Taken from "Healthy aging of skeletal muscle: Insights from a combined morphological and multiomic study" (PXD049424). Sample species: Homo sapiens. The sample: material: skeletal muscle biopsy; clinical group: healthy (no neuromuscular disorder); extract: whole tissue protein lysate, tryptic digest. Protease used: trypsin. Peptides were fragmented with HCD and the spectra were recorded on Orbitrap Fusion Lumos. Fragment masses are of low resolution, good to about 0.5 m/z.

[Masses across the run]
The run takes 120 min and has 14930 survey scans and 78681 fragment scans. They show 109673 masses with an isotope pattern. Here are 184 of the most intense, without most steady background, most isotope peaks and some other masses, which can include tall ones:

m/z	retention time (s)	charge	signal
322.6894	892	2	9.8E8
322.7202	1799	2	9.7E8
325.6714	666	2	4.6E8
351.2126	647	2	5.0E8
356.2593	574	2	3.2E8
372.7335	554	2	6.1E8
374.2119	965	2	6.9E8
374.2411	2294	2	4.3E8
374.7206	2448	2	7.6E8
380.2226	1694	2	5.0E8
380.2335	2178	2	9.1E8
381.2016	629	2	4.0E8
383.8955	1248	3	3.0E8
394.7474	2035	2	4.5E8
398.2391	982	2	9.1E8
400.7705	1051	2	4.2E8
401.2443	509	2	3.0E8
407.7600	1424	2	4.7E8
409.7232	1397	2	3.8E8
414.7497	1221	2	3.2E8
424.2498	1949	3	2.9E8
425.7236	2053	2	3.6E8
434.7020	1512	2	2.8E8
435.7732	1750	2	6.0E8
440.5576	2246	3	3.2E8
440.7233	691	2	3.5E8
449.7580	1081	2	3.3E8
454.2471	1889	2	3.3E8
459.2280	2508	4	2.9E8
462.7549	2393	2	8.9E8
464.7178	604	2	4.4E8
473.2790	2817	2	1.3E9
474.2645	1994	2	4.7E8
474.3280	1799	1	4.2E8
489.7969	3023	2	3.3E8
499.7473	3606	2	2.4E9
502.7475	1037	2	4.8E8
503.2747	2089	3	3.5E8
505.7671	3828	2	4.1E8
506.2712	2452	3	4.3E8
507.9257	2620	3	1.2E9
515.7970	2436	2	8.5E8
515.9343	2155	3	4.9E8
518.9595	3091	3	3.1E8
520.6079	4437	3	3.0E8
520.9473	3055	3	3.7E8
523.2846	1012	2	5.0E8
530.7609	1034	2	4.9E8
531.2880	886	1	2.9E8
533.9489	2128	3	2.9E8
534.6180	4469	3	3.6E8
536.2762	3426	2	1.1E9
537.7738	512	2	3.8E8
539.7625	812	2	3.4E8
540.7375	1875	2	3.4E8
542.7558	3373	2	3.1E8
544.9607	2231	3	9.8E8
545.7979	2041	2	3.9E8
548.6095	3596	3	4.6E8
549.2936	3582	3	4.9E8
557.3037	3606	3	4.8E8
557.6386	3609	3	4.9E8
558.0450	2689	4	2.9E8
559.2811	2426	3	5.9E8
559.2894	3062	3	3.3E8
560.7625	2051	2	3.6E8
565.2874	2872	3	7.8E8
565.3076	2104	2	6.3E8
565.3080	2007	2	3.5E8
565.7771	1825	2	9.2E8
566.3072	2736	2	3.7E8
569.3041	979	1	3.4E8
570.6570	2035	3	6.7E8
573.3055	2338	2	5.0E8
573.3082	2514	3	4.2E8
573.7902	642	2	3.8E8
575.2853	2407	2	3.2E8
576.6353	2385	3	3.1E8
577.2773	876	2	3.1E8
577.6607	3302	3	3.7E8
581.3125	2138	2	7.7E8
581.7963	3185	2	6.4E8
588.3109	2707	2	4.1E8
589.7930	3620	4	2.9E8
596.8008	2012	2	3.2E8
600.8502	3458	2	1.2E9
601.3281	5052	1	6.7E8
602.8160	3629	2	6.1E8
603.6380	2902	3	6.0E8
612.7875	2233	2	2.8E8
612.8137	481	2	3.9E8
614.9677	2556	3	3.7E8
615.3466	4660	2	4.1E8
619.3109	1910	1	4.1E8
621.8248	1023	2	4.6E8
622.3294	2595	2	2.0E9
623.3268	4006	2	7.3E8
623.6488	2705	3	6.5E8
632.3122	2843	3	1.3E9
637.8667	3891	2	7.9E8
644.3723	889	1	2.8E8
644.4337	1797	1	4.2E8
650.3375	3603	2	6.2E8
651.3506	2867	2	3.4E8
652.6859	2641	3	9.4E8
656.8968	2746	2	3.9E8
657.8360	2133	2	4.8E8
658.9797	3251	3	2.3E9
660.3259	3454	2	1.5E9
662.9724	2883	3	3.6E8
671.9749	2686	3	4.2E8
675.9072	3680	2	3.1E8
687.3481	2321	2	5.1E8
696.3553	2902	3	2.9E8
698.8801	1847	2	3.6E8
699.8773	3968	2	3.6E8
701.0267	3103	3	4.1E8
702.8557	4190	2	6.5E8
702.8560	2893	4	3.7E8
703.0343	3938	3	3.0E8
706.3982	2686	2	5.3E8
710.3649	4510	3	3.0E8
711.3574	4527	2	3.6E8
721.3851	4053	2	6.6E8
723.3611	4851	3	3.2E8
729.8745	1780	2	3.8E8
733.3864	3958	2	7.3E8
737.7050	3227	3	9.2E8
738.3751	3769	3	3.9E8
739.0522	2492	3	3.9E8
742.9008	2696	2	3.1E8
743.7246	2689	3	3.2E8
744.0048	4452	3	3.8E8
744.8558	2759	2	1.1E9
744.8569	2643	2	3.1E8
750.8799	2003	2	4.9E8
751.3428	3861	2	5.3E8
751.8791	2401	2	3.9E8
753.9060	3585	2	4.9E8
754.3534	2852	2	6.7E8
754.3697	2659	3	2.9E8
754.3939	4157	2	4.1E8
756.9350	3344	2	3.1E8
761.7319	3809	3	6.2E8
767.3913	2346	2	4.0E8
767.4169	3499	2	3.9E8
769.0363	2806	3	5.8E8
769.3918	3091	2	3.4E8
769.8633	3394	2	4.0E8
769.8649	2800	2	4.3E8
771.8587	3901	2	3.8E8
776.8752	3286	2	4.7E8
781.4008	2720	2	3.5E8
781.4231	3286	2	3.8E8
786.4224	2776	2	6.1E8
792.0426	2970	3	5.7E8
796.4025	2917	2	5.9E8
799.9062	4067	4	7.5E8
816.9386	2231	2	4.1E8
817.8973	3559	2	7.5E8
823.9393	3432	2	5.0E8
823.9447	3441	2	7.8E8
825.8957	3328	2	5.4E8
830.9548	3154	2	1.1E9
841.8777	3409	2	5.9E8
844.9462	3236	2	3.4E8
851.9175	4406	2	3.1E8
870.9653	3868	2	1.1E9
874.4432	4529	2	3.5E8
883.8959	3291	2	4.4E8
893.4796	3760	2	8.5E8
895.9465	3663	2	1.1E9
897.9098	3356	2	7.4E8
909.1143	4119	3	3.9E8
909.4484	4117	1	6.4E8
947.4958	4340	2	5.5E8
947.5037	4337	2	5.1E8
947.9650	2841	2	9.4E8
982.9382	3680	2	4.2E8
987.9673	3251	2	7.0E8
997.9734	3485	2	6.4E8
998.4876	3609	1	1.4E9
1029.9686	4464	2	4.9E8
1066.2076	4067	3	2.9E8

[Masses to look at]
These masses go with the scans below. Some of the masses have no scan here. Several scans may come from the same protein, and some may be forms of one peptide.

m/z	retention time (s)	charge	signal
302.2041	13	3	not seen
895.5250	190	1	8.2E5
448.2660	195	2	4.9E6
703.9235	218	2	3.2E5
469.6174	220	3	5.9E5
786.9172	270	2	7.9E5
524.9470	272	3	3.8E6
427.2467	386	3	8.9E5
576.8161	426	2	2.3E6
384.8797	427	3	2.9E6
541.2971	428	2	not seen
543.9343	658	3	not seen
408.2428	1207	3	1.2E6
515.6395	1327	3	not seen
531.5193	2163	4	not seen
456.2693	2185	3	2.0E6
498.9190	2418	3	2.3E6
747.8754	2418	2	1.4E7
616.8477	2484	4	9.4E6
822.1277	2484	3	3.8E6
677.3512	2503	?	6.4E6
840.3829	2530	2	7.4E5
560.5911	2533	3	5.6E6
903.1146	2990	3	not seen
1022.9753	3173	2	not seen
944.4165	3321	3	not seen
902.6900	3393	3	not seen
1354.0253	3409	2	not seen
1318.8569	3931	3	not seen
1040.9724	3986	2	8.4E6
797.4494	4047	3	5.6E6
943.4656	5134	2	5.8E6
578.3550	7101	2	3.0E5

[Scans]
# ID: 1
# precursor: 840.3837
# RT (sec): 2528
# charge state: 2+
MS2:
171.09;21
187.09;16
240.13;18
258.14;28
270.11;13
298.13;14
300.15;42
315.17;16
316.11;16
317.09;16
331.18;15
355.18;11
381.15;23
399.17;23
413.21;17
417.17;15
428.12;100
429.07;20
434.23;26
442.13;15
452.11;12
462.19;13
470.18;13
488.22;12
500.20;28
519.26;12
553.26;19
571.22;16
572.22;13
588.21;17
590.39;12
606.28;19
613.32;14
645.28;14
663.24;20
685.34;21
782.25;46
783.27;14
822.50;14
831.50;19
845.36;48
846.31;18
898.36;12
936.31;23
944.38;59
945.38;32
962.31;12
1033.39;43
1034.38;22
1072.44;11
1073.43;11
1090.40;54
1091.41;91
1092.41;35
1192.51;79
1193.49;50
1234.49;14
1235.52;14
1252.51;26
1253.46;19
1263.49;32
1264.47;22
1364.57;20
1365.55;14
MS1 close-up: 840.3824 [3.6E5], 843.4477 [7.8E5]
Top hit: EGETATFVCELSHEK
Certainty: 99%
Close rivals: none in contention
Protein: Titin (TTN, Q8WZ42)
Identified fragments:
1091.41,y9
1192.51,y10
944.38,y8
1193.49,y10 M+1
845.36,y7
1092.41,y9 M+1
1263.49,y11
945.38,y8 M+1
500.20,y4
399.17,b4-H2O
1264.47,y11 M+1
1364.57,y12
831.50,p-H2O++
846.31,y7 M+1
413.21,y3
316.11,b3
571.22,b6-H2O
187.09,b2
417.17,b4
1365.55,y12 M+1
613.32,y5
298.13,b3-H2O
470.18,b5-H2O
488.22,b5

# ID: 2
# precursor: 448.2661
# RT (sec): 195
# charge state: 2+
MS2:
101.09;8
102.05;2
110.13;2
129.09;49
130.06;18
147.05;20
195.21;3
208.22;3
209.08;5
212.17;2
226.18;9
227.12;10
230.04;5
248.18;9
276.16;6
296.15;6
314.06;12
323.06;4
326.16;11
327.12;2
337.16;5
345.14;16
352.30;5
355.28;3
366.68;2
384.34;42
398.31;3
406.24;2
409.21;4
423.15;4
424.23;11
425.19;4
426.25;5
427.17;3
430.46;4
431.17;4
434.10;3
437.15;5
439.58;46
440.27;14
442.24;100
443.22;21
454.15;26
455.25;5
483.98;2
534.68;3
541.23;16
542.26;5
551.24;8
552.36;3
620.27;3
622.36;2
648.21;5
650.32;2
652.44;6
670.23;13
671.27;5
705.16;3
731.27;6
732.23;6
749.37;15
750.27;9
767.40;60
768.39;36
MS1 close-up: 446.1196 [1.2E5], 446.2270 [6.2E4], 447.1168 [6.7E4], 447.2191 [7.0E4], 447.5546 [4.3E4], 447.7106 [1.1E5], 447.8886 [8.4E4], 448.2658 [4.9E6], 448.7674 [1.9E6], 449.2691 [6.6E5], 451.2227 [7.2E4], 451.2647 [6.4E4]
Top hit: KPEVPPTK
Certainty: 99%
Close rivals: none in contention
Protein: Titin (TTN, Q8WZ42)
Identified fragments:
442.24,y4
767.40,y7
129.09,y1-H2O
439.58,p-H2O++
384.34,y7++
768.39,y7 M+1
454.15,b4
443.22,y4 M+1
147.05,y1
541.23,y5
345.14,y3
749.37,b7
670.23,y6
424.23,y4-H2O
750.27,b7 M+1
226.18,b2
248.18,y2
551.24,b5
101.09,a1
731.27,b7-H2O
426.25,a4
437.15,b4-NH3
209.08,b2-NH3
337.16,b3-H2O
542.26,y5 M+1
455.25,b4 M+1
671.27,y6 M+1
552.36,b5 M+1
355.28,b3
620.27,a6

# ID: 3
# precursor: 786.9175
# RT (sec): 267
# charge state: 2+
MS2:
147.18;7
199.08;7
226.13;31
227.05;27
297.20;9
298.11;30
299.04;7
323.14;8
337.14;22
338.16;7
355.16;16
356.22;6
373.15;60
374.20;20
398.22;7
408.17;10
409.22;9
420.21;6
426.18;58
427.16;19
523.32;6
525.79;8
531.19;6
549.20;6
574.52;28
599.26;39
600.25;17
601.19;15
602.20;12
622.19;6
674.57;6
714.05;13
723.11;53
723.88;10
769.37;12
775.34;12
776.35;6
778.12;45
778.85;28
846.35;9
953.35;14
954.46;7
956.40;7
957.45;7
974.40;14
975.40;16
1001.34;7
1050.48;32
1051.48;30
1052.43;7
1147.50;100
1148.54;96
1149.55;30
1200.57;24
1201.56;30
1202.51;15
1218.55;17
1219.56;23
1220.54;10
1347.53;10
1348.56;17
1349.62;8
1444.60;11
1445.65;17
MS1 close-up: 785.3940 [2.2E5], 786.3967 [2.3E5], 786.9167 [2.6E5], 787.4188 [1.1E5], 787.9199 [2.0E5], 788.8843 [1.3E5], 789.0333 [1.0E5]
Top hit: KPEAPPPKEPEPEK
Certainty: 99%
Close rivals: none in contention
Protein: Titin (TTN, Q8WZ42)
Identified fragments:
1147.50,y10
373.15,y3
426.18,b4
723.11,y13++
778.12,p-H2O++
599.26,y5
1050.48,y9
226.13,b2
1201.56,y11-NH3
574.52,y10++
778.85,p-NH3++
1200.57,b11
337.14,b3-H2O
374.20,y3 M+1
427.16,b4 M+1
600.25,y5 M+1
1218.55,y11
355.16,b3
1202.51,y11-NH3 M+1
953.35,y8
974.40,b9
714.05,b13++ or y13-H2O++
1444.60,y13
408.17,b4-H2O
1347.53,y12
525.79,y9++
398.22,a4
956.40,b9-H2O
954.46,y8 M+1
147.18,y1
674.57,y12++
523.32,b5

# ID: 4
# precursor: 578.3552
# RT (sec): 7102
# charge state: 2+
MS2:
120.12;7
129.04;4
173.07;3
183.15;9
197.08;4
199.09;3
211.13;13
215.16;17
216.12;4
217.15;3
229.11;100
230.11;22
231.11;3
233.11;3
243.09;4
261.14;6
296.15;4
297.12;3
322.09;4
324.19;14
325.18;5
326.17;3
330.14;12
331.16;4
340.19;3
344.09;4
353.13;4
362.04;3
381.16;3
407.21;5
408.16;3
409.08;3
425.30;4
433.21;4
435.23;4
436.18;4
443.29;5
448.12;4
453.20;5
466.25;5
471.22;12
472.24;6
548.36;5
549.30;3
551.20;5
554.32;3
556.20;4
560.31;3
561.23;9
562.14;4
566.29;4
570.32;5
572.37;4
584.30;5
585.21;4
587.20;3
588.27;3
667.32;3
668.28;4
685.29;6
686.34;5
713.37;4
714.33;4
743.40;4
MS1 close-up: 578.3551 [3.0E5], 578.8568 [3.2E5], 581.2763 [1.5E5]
Top hit: ELPLIFITPL
Certainty: 99%
Close rivals: none in contention
Protein: Titin (TTN, Q8WZ42)
Identified fragments:
229.11,y2
215.16,a2
211.13,y2-H2O
330.14,y3
120.12,imm(F)
453.20,b4
443.29,y4
548.36,b5-H2O
322.09,b3-H2O
572.37,y5-H2O
435.23,b4-H2O
243.09,b2
566.29,b5
713.37,b6
340.19,b3

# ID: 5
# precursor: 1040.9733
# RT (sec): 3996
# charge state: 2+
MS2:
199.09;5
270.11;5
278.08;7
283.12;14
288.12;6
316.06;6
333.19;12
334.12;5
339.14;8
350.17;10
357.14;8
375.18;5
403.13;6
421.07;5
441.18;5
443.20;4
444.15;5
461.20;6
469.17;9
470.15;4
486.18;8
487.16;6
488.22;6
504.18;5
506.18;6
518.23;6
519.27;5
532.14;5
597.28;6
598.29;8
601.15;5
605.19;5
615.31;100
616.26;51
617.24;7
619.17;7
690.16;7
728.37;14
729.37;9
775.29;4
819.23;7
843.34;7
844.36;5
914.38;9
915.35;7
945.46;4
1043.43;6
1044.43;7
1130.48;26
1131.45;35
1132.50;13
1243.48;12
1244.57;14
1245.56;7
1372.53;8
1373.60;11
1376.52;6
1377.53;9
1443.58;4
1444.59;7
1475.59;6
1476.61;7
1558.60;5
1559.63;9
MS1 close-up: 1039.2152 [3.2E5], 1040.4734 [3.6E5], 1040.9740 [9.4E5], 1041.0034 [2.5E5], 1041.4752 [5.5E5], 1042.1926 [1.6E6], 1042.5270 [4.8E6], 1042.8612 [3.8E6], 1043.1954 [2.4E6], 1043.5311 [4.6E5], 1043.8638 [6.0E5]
Top hit: ESASFDAEISEADIPGQWK with an M+1 precursor
Certainty: 40%
Close rivals: none in contention
Protein: Titin (TTN, Q8WZ42), if the peptide is right
Identified fragments:
615.31,y5
616.26,y5 M+1
1130.48,y10
728.37,y6
1243.48,y11
333.19,y2
914.38,y8
357.14,b4-H2O
598.29,y5-NH3
1372.53,y12
819.23,b8-H2O
619.17,b6-H2O
690.16,b7-H2O
843.34,y7
316.06,y2-NH3
1043.43,y9
518.23,y4
288.12,b3
597.28,y5-H2O
461.20,y3
270.11,b3-H2O
504.18,b5-H2O
375.18,b4
444.15,y3-NH3
1558.60,y14
199.09,b2-H2O
443.20,y3-H2O
1443.58,y13

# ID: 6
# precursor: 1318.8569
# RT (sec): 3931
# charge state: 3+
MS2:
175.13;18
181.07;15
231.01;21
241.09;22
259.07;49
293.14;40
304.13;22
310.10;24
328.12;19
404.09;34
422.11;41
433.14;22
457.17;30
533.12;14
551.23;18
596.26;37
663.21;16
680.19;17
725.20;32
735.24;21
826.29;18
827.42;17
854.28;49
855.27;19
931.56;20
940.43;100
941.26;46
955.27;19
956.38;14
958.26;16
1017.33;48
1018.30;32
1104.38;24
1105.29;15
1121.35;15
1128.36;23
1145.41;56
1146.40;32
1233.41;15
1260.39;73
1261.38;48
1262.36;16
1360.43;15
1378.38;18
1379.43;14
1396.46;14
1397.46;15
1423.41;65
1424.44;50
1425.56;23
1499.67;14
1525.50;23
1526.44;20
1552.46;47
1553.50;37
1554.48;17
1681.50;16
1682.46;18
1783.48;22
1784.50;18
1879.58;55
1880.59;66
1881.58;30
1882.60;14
Top hit: EEYEEYDYKEFEEYEPTEEYDQYEEYEER
Certainty: 99%
Close rivals: none in contention
Protein: Titin (TTN, Q8WZ42)
Identified fragments:
940.43,y14++
1260.39,y9
1880.59,y14 M+1
1423.41,y10
1145.41,y8
1879.58,y14
1424.44,y10 M+1
854.28,y6
259.07,b2
1261.38,y9 M+1
1017.33,y7
1552.46,y11
422.11,b3
1553.50,y11 M+1
596.26,y4
404.09,b3-H2O
1146.40,y8 M+1
725.20,y5
1018.30,y7 M+1
1128.36,y8-NH3 or b17-H2O++
1525.50,b11
304.13,y2
1783.48,b13
241.09,b2-H2O
433.14,y3
231.01,a2
1526.44,b11 M+1
855.27,y6 M+1
1784.50,b13 M+1
175.13,y1
551.23,b4
1682.46,y12 M+1
1378.38,b10
680.19,b5
958.26,b7
1681.50,y12
1121.35,b8
1360.43,b10-H2O
1396.46,b21-H2O++
1379.43,b10 M+1
533.12,b4-H2O

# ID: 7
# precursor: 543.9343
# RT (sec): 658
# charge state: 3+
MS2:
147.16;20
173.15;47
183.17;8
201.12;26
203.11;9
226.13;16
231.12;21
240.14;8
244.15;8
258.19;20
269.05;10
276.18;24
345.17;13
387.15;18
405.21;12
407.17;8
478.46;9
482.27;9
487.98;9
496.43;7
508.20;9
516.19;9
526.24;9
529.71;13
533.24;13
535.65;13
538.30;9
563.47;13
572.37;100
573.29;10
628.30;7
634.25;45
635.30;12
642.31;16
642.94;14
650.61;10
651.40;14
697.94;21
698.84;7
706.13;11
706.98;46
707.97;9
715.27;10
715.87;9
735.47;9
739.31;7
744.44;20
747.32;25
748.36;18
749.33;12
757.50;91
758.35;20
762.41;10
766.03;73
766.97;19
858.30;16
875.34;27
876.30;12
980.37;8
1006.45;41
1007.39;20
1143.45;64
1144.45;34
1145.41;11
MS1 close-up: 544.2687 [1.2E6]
Top hit: VTER[Deamidated]HMQITQEEK
Certainty: 90%
Close rivals: none in contention
Protein: Titin (TTN, Q8WZ42)
Identified fragments:
572.37,y9++
766.03,y12++
1143.45,y9
173.15,a2
634.25,y5
1006.45,y8
1144.45,y9 M+1
875.34,y7
201.12,b2
747.32,y6
276.18,y2
1007.39,y8 M+1
147.16,y1
387.15,y3-H2O
533.24,y4
876.30,y7 M+1
635.30,y5 M+1
405.21,y3
715.27,y11++
203.11,y3++
516.19,y4-NH3
183.17,b2-H2O
244.15,b4++

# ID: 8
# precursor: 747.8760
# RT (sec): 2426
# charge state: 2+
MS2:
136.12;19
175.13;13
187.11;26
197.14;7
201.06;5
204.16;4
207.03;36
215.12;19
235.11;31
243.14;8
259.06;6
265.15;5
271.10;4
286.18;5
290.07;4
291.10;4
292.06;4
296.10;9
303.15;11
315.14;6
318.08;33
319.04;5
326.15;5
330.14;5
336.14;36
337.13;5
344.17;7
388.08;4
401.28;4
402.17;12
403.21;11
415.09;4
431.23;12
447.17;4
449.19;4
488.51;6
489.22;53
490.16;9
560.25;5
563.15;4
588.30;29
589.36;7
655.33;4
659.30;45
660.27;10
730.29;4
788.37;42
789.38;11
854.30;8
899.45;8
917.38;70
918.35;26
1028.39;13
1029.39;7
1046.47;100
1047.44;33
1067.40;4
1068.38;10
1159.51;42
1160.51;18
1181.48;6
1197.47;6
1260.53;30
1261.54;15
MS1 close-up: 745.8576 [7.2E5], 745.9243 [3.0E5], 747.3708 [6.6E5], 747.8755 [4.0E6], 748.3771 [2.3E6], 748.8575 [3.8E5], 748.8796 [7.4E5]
Top hit: AYTLEEEAVSVQR
Certainty: 99%
Close rivals: none in contention
Protein: Titin (TTN, Q8WZ42)
Identified fragments:
1046.47,y9
917.38,y8
489.22,y4
659.30,y6
1159.51,y10
788.37,y7
336.14,b3
207.03,a2
1047.44,y9 M+1
318.08,b3-H2O
235.11,b2
1260.53,y11
588.30,y5
918.35,y8 M+1
136.12,imm(Y)
1160.51,y10 M+1
1261.54,y11 M+1
175.13,y1
1028.39,y9-H2O
402.17,y3
431.23,b4-H2O
789.38,y7 M+1
303.15,y2
660.27,y6 M+1
490.16,y4 M+1
899.45,y8-H2O
589.36,y5 M+1
560.25,b5-H2O
330.14,y6++
286.18,y2-NH3
449.19,b4

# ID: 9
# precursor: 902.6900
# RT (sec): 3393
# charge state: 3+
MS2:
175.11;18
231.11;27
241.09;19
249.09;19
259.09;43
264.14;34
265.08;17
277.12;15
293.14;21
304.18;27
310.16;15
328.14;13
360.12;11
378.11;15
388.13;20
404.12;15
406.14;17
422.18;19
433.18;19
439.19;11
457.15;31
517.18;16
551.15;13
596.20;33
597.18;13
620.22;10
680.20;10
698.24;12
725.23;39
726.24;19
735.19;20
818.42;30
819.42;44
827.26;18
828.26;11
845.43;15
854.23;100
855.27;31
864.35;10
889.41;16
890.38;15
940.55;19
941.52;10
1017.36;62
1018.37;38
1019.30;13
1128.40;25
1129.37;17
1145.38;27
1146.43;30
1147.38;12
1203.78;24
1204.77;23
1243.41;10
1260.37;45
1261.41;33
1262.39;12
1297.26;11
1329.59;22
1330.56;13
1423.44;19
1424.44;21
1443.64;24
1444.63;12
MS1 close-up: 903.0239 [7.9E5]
Against scan 6, this peptide measures about 1248.50 Da lighter. Recurring here: that scan's y4, y5, y6, y7, y8, y9, y10 and y14++. Moved by the same mass: that scan's b11 to 277.12 (b2 here).
Top hit: EFEEYEPTEEYDQYEEYEER
Certainty: 99%
Close rivals: none in contention
Protein: Titin (TTN, Q8WZ42)
Identified fragments:
854.23,y6
1017.36,y7
1260.37,y9
725.23,y5
1018.37,y7 M+1
596.20,y4
1261.41,y9 M+1
855.27,y6 M+1
304.18,y2
1145.38,y8
1128.40,y8-NH3 or b17-H2O++
1424.44,y10 M+1
388.13,b3-H2O
1423.44,y10
940.55,y14++
249.09,a2
433.18,y3
726.24,y5 M+1
827.26,b6
175.11,y1
406.14,b3
517.18,b4-H2O
845.43,b13++
277.12,b2
378.11,a3
597.18,y4 M+1
698.24,b5
828.26,b6 M+1
1243.41,y9-NH3
680.20,b5-H2O

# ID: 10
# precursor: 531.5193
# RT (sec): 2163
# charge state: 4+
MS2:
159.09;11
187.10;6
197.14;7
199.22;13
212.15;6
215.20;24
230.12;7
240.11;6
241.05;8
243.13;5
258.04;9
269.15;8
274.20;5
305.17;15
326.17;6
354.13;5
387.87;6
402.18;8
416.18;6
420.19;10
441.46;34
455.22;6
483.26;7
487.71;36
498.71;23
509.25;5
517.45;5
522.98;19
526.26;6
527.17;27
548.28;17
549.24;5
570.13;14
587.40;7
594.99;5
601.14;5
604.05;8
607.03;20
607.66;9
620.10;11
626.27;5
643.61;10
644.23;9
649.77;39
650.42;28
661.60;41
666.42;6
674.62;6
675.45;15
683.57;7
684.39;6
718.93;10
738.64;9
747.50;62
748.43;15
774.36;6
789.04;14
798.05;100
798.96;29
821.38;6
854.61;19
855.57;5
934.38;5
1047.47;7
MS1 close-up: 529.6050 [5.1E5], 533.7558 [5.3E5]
Top hit: GTQEITGDDRFELIKDGTK
Certainty: 99%
Close rivals: none in contention
Protein: Titin (TTN, Q8WZ42)
Identified fragments:
798.05,y14++
747.50,y13++
661.60,y11++ or y6
441.46,y11+++
527.17,p-H2O++++
498.71,y13+++
607.03,b16+++ or y16-H2O+++
854.61,y15++
548.28,y5
305.17,y3
675.45,b12++
570.13,y15+++
159.09,b2
718.93,y12++
420.19,y4
604.05,y10++
269.15,b3-H2O
230.12,y2-H2O
387.87,y7++
416.18,b4
549.24,y5 M+1

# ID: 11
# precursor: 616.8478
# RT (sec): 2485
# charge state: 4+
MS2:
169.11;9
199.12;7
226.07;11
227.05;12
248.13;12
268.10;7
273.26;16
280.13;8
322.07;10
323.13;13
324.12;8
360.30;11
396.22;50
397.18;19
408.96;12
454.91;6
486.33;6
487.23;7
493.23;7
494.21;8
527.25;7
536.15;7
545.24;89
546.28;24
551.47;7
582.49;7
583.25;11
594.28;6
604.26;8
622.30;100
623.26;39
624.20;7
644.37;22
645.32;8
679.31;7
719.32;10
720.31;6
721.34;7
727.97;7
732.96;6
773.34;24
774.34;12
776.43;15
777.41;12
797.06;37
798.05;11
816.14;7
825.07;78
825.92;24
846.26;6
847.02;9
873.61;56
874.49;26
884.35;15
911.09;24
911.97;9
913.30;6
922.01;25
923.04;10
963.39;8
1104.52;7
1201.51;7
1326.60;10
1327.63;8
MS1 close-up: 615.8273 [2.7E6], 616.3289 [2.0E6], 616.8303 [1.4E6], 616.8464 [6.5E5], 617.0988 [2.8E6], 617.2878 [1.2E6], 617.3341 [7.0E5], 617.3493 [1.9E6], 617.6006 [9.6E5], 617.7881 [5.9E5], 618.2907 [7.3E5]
Top hit: KPAVPEPPPPKPVEEVEVPTVTK
Certainty: 99%
Close rivals: none in contention
Protein: Titin (TTN, Q8WZ42)
Identified fragments:
622.30,b6
545.24,y5
825.07,y15++
873.61,y16++
396.22,b4
623.26,b6 M+1
797.06,b15++
922.01,y17++
911.09,b17++
773.34,y7
546.28,y5 M+1
644.37,y6
397.18,b4 M+1
273.26,y5++
776.43,y14++
323.13,y6++
248.13,y2
408.96,b8++
774.34,y7 M+1
226.07,b2
360.30,b7++
1326.60,y12
719.32,b7
280.13,b3-NH3
1327.63,y12 M+1
645.32,y6 M+1
604.26,b6-H2O
816.14,y15-H2O++
199.12,b4++
493.23,b5
527.25,y5-H2O
727.97,y13++
594.28,a6

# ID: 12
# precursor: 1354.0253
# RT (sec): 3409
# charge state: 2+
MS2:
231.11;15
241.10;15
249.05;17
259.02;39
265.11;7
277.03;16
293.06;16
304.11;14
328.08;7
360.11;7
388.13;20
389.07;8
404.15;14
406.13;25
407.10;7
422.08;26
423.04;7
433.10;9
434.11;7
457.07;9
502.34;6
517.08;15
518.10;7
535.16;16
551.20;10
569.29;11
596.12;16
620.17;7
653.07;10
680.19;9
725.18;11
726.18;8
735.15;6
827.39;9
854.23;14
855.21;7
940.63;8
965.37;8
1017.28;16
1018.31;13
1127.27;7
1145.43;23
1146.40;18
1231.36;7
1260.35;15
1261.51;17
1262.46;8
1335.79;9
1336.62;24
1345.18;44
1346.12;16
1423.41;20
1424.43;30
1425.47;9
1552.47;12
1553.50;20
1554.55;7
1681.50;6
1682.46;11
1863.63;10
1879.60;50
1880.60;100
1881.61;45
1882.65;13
Relative to scan 9, the neutral mass is about 0.99 Da heavier. Recurring here: that scan's b3, b6, y2, y3, y4, y5, y6 and y7.
Top hit: EFEEYEPTEEYDQ[Deamidated]YEEYEER
Certainty: 65%
Close rivals: EFEEYEPTEEYDQYEEYEER with an M+1 precursor 20%
Protein: Titin (TTN, Q8WZ42)
Identified fragments (first sequence):
1880.60,y14
1881.61,y14 M+1
1345.18,p-H2O++
259.02,b2-H2O
1424.43,y10
406.13,b3
1553.50,y11
388.13,b3-H2O
1146.40,y8
249.05,a2
1261.51,y9
535.16,b4
596.12,y4
277.03,b2
1017.28,y7
517.08,b4-H2O
854.23,y6
304.11,y2
1018.31,y7 M+1
725.18,y5
1682.46,y12
1863.63,y14-NH3
1425.47,y10 M+1
680.19,b5-H2O
433.10,y3
827.39,b6
1262.46,y9 M+1
855.21,y6 M+1
407.10,b3 M+1
1554.55,y11 M+1

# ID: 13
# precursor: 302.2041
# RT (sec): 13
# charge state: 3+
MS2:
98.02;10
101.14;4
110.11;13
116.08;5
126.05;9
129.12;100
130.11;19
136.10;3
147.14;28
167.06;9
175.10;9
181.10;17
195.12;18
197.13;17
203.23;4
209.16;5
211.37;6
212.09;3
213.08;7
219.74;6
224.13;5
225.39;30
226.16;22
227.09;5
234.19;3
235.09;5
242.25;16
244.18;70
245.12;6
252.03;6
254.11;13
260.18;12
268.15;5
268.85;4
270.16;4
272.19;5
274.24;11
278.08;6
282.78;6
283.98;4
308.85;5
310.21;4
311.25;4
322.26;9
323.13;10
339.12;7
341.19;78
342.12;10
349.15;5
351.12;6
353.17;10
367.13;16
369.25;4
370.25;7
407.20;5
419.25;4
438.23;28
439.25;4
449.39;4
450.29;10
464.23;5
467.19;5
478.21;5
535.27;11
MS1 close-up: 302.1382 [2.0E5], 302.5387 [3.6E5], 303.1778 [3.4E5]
Top hit: KLKPPPPK
Certainty: 99%
Close rivals: none in contention
Protein: Titin (TTN, Q8WZ42)
Identified fragments:
129.12,y1-H2O
341.19,y3
244.18,y2
147.14,y1
438.23,y4
242.25,b2
535.27,y5
322.26,b6-H2O++
370.25,b3
268.15,y5++
224.13,b2-H2O
101.14,a1
439.25,y4 M+1
234.19,b4++

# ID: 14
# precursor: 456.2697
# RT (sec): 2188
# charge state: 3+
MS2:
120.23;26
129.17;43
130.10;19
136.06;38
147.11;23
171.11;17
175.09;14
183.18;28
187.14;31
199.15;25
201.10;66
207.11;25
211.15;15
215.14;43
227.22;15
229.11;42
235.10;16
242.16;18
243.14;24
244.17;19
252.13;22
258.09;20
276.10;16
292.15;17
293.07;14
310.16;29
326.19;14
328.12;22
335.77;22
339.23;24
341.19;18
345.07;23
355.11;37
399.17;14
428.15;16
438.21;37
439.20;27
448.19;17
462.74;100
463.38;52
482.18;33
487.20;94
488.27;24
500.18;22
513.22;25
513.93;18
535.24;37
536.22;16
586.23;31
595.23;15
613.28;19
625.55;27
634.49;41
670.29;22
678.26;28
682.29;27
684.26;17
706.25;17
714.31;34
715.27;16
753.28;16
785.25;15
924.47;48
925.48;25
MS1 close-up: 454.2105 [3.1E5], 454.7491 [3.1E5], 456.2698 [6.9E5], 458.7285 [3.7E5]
Top hit: VELTPLKVPGGEK
Certainty: 99%
Close rivals: none in contention
Protein: Titin (TTN, Q8WZ42)
Identified fragments:
462.74,y9++
487.20,y5
201.10,a2
924.47,y9
229.11,b2
634.49,y12++
714.31,y7
586.23,y6
513.22,y10++
925.48,y9 M+1
488.27,y5 M+1
147.11,y1
258.09,y2-H2O
276.10,y2
715.27,y7 M+1

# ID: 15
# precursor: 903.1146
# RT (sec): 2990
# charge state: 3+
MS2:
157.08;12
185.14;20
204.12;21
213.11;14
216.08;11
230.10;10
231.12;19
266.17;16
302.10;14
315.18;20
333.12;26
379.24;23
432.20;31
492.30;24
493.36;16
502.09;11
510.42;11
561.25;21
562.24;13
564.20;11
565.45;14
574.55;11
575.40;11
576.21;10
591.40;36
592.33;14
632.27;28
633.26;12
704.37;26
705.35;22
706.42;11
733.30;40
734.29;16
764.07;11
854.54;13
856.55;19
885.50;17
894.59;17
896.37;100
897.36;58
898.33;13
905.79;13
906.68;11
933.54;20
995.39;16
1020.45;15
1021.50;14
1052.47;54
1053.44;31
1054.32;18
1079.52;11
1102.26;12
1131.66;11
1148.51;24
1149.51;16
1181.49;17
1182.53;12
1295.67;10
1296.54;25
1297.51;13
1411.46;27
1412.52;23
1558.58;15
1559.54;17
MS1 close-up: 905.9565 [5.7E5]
Top hit: KHILVINDSQFDDEGVYTAEVEGK with an M+1 precursor
Certainty: 90%
Close rivals: none in contention
Protein: Titin (TTN, Q8WZ42)
Identified fragments:
896.37,y8
897.36,y8 M+1
1052.47,y10
733.30,y7
591.40,b5 or y11++
432.20,y4
1053.44,y10 M+1
632.27,y6
1411.46,y13
704.37,b6
333.12,y3
1296.54,y12
1148.51,b10
492.30,b4
1412.52,y13 M+1
379.24,b3
204.12,y2
561.25,y5
933.54,b8
315.18,y3-H2O
856.55,b15++
1559.54,y14 M+1
1181.49,y11
266.17,b2
1149.51,b10 M+1
734.29,y7 M+1
995.39,y9
1020.45,b9
1558.58,y14
1297.51,y12 M+1
905.79,b16++
1182.53,y11 M+1
633.26,y6 M+1
1131.66,b10-NH3
1295.67,b11

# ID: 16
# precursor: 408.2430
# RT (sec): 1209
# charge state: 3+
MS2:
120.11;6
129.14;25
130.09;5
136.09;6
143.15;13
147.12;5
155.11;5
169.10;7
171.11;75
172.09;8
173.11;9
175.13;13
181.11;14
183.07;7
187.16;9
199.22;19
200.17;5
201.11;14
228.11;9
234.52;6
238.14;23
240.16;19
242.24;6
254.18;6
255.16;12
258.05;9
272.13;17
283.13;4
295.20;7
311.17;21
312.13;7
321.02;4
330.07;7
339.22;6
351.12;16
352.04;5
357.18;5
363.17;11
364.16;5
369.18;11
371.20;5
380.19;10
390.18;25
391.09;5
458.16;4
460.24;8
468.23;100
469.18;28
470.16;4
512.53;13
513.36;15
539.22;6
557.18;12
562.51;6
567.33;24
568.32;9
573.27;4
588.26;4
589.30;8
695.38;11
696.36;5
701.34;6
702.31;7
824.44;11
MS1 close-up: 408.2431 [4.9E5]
Top hit: VVAEEKVPVPR
Certainty: 99%
Close rivals: none in contention
Protein: Titin (TTN, Q8WZ42)
Identified fragments:
468.23,y4
171.11,a2
469.18,y4 M+1
567.33,y5
199.22,b2
272.13,y2
181.11,b2-H2O
175.13,y1
369.18,b7-H2O++ or y10-H2O+++
695.38,y6
824.44,y7
568.32,y5 M+1
562.51,y10++
242.24,a3
371.20,y3
696.36,y6 M+1

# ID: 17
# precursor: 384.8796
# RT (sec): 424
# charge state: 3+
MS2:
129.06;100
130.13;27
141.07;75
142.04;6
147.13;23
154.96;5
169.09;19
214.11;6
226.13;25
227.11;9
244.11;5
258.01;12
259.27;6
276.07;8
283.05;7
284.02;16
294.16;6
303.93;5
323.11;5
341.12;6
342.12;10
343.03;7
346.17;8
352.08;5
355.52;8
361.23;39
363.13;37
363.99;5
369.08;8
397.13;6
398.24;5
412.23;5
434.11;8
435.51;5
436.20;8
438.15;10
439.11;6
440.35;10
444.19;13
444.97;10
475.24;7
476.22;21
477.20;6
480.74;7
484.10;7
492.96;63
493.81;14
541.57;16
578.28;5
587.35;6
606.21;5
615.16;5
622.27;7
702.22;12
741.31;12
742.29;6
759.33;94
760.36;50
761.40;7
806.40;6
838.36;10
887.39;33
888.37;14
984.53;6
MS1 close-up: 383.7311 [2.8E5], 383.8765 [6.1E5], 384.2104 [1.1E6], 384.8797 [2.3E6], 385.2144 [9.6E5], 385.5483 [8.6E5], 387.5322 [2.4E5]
Top hit: APPKGPEISEK
Certainty: 99%
Close rivals: none in contention
Protein: Titin (TTN, Q8WZ42)
Identified fragments:
129.06,y1-H2O
759.33,y7
141.07,a2
492.96,y9++
760.36,y7 M+1
361.23,y10+++
363.13,y3
887.39,y8
226.13,b5++
147.13,y1
476.22,y4
169.09,b2
541.57,y10++
888.37,y8 M+1
444.19,y8++
258.01,y2-H2O
702.22,y6
741.31,y7-H2O
276.07,y2
346.17,y3-NH3
984.53,y9
477.20,y4 M+1
363.99,y3 M+1

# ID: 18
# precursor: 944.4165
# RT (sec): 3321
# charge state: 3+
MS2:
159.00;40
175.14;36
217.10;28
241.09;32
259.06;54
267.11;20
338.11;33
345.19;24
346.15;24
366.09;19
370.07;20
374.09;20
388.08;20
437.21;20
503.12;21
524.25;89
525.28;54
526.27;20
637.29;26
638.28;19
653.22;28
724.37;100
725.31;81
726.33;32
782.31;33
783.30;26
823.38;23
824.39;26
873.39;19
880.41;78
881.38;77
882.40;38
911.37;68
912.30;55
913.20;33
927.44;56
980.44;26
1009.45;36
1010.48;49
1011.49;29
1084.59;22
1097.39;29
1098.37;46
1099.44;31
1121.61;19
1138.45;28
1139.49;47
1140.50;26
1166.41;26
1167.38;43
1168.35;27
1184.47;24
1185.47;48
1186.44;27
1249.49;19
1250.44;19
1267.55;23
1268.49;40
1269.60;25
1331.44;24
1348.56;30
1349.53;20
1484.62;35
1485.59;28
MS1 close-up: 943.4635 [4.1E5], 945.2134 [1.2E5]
Top hit: HEVSAEEEWSYSEEEEGVSISVYR with an M+1 precursor
Certainty: 85%
Close rivals: none in contention
Protein: Titin (TTN, Q8WZ42)
Identified fragments:
724.37,y6
524.25,y4 or b5
880.41,y8
911.37,b8 or b15++
159.00,imm(W)
175.14,y1
1009.45,y9
338.11,y2
782.31,b7 or b13++
1097.39,b9 or b19++
653.22,b6
1138.45,y10
637.29,y5
1166.41,b10-H2O
1184.47,b10
1267.55,y11
823.38,y7
267.11,b2
437.21,y3
366.09,b3
1249.49,y11-H2O
1121.61,y10-NH3

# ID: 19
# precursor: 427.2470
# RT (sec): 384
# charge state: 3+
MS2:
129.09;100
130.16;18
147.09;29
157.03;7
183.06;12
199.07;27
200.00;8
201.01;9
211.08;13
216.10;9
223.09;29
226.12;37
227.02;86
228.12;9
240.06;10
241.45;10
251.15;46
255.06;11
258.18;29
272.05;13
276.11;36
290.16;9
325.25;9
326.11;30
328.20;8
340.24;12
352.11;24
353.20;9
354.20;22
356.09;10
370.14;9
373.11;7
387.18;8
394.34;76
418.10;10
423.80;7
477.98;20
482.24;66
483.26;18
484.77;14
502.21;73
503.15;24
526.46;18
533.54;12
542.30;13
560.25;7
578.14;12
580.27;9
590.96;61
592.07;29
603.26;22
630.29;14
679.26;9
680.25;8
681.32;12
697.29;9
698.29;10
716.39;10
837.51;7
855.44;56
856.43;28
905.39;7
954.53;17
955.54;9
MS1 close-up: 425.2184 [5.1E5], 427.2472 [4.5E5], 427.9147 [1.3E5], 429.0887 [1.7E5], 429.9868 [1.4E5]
Top hit: VPEVPKKPEEK
Certainty: 99%
Close rivals: none in contention
Protein: Titin (TTN, Q8WZ42)
Identified fragments:
129.09,y1-H2O
394.34,y10+++
502.21,y4
590.96,y10++
855.44,y7
276.11,y2
326.11,b3
147.09,y1
856.43,y7 M+1
503.15,y4 M+1
477.98,y8++
954.53,y8
630.29,y5
542.30,y9++
211.08,y5+++
955.54,y8 M+1
387.18,y3-H2O
837.51,y7-H2O

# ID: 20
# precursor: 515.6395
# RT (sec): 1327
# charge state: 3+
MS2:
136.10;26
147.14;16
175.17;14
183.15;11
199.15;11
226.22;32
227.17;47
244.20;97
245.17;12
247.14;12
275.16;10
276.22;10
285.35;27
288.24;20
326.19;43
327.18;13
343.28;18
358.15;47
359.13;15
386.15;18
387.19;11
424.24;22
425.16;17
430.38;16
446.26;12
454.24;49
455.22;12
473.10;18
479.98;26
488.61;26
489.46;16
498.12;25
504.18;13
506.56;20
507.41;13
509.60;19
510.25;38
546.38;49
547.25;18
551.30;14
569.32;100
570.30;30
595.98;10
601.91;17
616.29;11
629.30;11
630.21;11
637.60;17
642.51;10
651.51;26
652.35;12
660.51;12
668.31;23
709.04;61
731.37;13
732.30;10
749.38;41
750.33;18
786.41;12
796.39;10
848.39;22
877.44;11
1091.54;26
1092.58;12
Relative to scan 2, this peptide measures about 649.38 Da heavier. Recurring here: scan 2's b2, b4, b5, b7 and y1. Moved by the same mass, divided by the ion's charge: that scan's y4 to 1091.54 (y10 here), y7++ to 709.04 (y13++ here).
Top hit: KPEVPPTKVPEVPK
Certainty: 99%
Close rivals: none in contention
Protein: Titin (TTN, Q8WZ42)
Identified fragments:
569.32,y5
244.20,y2
709.04,y13++
546.38,y10++
454.24,b4
326.19,b9+++ or y3-NH3
749.38,b7
226.22,b2
570.30,y5 M+1
285.35,y5++
1091.54,y10
651.51,b12++ or y12-H2O++
498.12,y9++
668.31,y6
509.60,p-H2O+++
750.33,b7 M+1
343.28,y3
601.91,b11++
430.38,b8-H2O++
147.14,y1
551.30,b5
731.37,b7-H2O
1092.58,y10 M+1
660.51,y12++
877.44,b8
796.39,y7
642.51,b12-H2O++
595.98,y11++

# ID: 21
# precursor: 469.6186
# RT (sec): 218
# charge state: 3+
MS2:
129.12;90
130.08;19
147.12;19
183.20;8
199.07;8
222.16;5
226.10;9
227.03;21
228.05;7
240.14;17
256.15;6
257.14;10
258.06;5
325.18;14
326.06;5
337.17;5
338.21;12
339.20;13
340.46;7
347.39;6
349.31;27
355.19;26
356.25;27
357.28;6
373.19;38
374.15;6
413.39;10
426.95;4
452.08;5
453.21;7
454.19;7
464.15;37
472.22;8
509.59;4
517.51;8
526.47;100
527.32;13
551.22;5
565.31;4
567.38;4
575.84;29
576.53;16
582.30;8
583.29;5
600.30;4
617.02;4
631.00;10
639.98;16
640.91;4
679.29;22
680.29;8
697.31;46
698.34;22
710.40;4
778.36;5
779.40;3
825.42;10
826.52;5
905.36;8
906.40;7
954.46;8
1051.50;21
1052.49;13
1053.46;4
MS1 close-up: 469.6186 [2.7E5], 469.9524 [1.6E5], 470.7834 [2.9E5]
Top hit: KKVPEKPQVPEK
Certainty: 99%
Close rivals: none in contention
Protein: Titin (TTN, Q8WZ42)
Identified fragments:
526.47,y9++
129.12,y1-H2O or b2++
697.31,y6
373.19,y3
575.84,y10++
349.31,y6++
356.25,b3
355.19,y3-H2O
698.34,y6 M+1
1051.50,y9
147.12,y1
240.14,b2-NH3
639.98,y11++
339.20,b3-NH3
1052.49,y9 M+1
338.21,b3-H2O
631.00,b11++ or y11-H2O++
413.39,y7++
825.42,y7
257.14,b2
472.22,y4
517.51,y9-H2O++ or b9++
954.46,y8
453.21,b4
357.28,b3 M+1
374.15,y3 M+1
826.52,y7 M+1
565.31,b5-NH3
710.40,b6
600.30,y5

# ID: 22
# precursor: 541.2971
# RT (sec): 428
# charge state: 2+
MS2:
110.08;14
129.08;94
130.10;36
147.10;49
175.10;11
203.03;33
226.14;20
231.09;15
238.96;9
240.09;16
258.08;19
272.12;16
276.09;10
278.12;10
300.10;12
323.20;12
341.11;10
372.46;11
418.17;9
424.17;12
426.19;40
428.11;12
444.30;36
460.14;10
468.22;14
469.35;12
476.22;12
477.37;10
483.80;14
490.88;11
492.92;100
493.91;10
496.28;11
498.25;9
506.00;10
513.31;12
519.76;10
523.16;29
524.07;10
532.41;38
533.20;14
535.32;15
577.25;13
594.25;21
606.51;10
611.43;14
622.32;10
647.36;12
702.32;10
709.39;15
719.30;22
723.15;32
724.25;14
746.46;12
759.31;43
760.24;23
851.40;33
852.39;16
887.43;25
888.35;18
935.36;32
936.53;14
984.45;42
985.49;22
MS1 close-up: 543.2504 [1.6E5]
Against scan 17, this peptide measures about 71.04 Da lighter. Recurring here: that scan's y2, y4, y6, y7, y8, y8++, y9 and y9++.
Top hit: PPKGPEISEK
Certainty: 99%
Close rivals: none in contention
Protein: Titin (TTN, Q8WZ42)
Identified fragments:
492.92,y9++
129.08,y1-H2O
147.10,y1
759.31,y7
984.45,y9
532.41,p-H2O++
444.30,y8++
935.36,b9
887.43,y8
760.24,y7 M+1
719.30,b7
985.49,y9 M+1
258.08,y2-H2O
888.35,y8 M+1
936.53,b9 M+1
476.22,y4
323.20,b3
276.09,y2
702.32,y6
460.14,b5-NH3

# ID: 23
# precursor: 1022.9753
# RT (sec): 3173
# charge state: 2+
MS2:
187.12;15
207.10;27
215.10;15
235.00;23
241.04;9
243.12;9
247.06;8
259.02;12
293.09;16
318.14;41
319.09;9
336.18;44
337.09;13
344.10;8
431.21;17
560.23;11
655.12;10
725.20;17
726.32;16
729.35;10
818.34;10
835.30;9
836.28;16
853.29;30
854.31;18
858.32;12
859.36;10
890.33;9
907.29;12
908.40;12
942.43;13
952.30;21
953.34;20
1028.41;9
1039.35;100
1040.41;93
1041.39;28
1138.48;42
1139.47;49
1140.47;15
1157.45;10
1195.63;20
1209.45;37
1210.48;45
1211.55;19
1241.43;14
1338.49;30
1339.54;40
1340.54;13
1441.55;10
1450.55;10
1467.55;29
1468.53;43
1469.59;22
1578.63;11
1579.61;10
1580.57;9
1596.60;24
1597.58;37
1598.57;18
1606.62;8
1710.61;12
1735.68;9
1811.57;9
Compared with scan 8, the neutral mass is about 550.20 Da heavier. Shared peaks include scan 8's b2 and b3. Shifted by that mass: scan 8's y1 to 725.20 (y5 here), y2 to 853.29 (y6 here), y3 to 952.30 (y7 here), y4 to 1039.35 (y8 here), y5 to 1138.48 (y9 here).
Top hit: AYTLEEEAVSVQREEEY
Certainty: 99%
Close rivals: none in contention
Protein: Titin (TTN, Q8WZ42)
Identified fragments:
1039.35,y8
336.18,b3
1138.48,y9
318.14,b3-H2O
1209.45,y10
853.29,y6
1338.49,y11
1467.55,y12
207.10,a2
1596.60,y13
235.00,b2
952.30,y7
854.31,y6 M+1
725.20,y5
431.21,b4-H2O
836.28,b7
293.09,y2-H2O
907.29,b8
1578.63,y13-H2O
560.23,b5-H2O
818.34,b7-H2O
1450.55,y12-NH3
835.30,y6-H2O

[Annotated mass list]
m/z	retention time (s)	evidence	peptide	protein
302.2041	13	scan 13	KLKPPPPK	TTN
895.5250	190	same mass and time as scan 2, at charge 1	KPEVPPTK	TTN
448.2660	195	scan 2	KPEVPPTK	TTN
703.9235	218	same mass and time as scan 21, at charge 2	KKVPEKPQVPEK	TTN
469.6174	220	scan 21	KKVPEKPQVPEK	TTN
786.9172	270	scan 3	KPEAPPPKEPEPEK	TTN
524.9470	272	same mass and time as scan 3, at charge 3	KPEAPPPKEPEPEK	TTN
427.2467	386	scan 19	VPEVPKKPEEK	TTN
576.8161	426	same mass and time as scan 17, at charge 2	APPKGPEISEK	TTN
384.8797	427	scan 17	APPKGPEISEK	TTN
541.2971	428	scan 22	PPKGPEISEK	TTN
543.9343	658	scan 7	VTER[Deamidated]HMQITQEEK	TTN
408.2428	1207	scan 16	VVAEEKVPVPR	TTN
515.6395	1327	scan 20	KPEVPPTKVPEVPK	TTN
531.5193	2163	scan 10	GTQEITGDDRFELIKDGTK	TTN
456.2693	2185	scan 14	VELTPLKVPGGEK	TTN
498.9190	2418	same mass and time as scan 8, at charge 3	AYTLEEEAVSVQR	TTN
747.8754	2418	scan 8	AYTLEEEAVSVQR	TTN
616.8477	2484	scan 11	KPAVPEPPPPKPVEEVEVPTVTK	TTN
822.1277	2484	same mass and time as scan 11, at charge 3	KPAVPEPPPPKPVEEVEVPTVTK	TTN
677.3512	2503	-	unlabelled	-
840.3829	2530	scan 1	EGETATFVCELSHEK	TTN
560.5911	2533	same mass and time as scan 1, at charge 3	EGETATFVCELSHEK	TTN
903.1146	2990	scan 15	KHILVINDSQFDDEGVYTAEVEGK with an M+1 precursor	TTN
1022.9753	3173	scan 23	AYTLEEEAVSVQREEEY	TTN
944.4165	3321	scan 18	HEVSAEEEWSYSEEEEGVSISVYR with an M+1 precursor	TTN
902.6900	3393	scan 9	EFEEYEPTEEYDQYEEYEER	TTN
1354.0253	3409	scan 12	EFEEYEPTEEYDQ[Deamidated]YEEYEER (uncertain)	TTN
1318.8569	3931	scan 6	EEYEEYDYKEFEEYEPTEEYDQYEEYEER	TTN
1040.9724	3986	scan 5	ESASFDAEISEADIPGQWK with an M+1 precursor (only a guess)	TTN, if the peptide is right
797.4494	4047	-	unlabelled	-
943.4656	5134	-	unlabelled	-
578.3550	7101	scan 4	ELPLIFITPL	TTN

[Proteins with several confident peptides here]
- Scans 1, 2, 3, 4, 6, 7, 8, 9, 10, 11, 12, 13, 14, 15, 16, 17, 18, 19, 20, 21, 22 and 23: 21 peptides of Titin (TTN, Q8WZ42). These scans cover residues 10414-10437, 10563-10575, 10656-10701, 10758-10765, 10804-10814, 10905-10915, 11365-11375, 11472-11485, 11784-11797, 11833-11857, 11901-11923, 12465-12488, 12514-12528, 12764-12773 and 12802-12820 of its 34350 residues. Scan 5 may belong here too.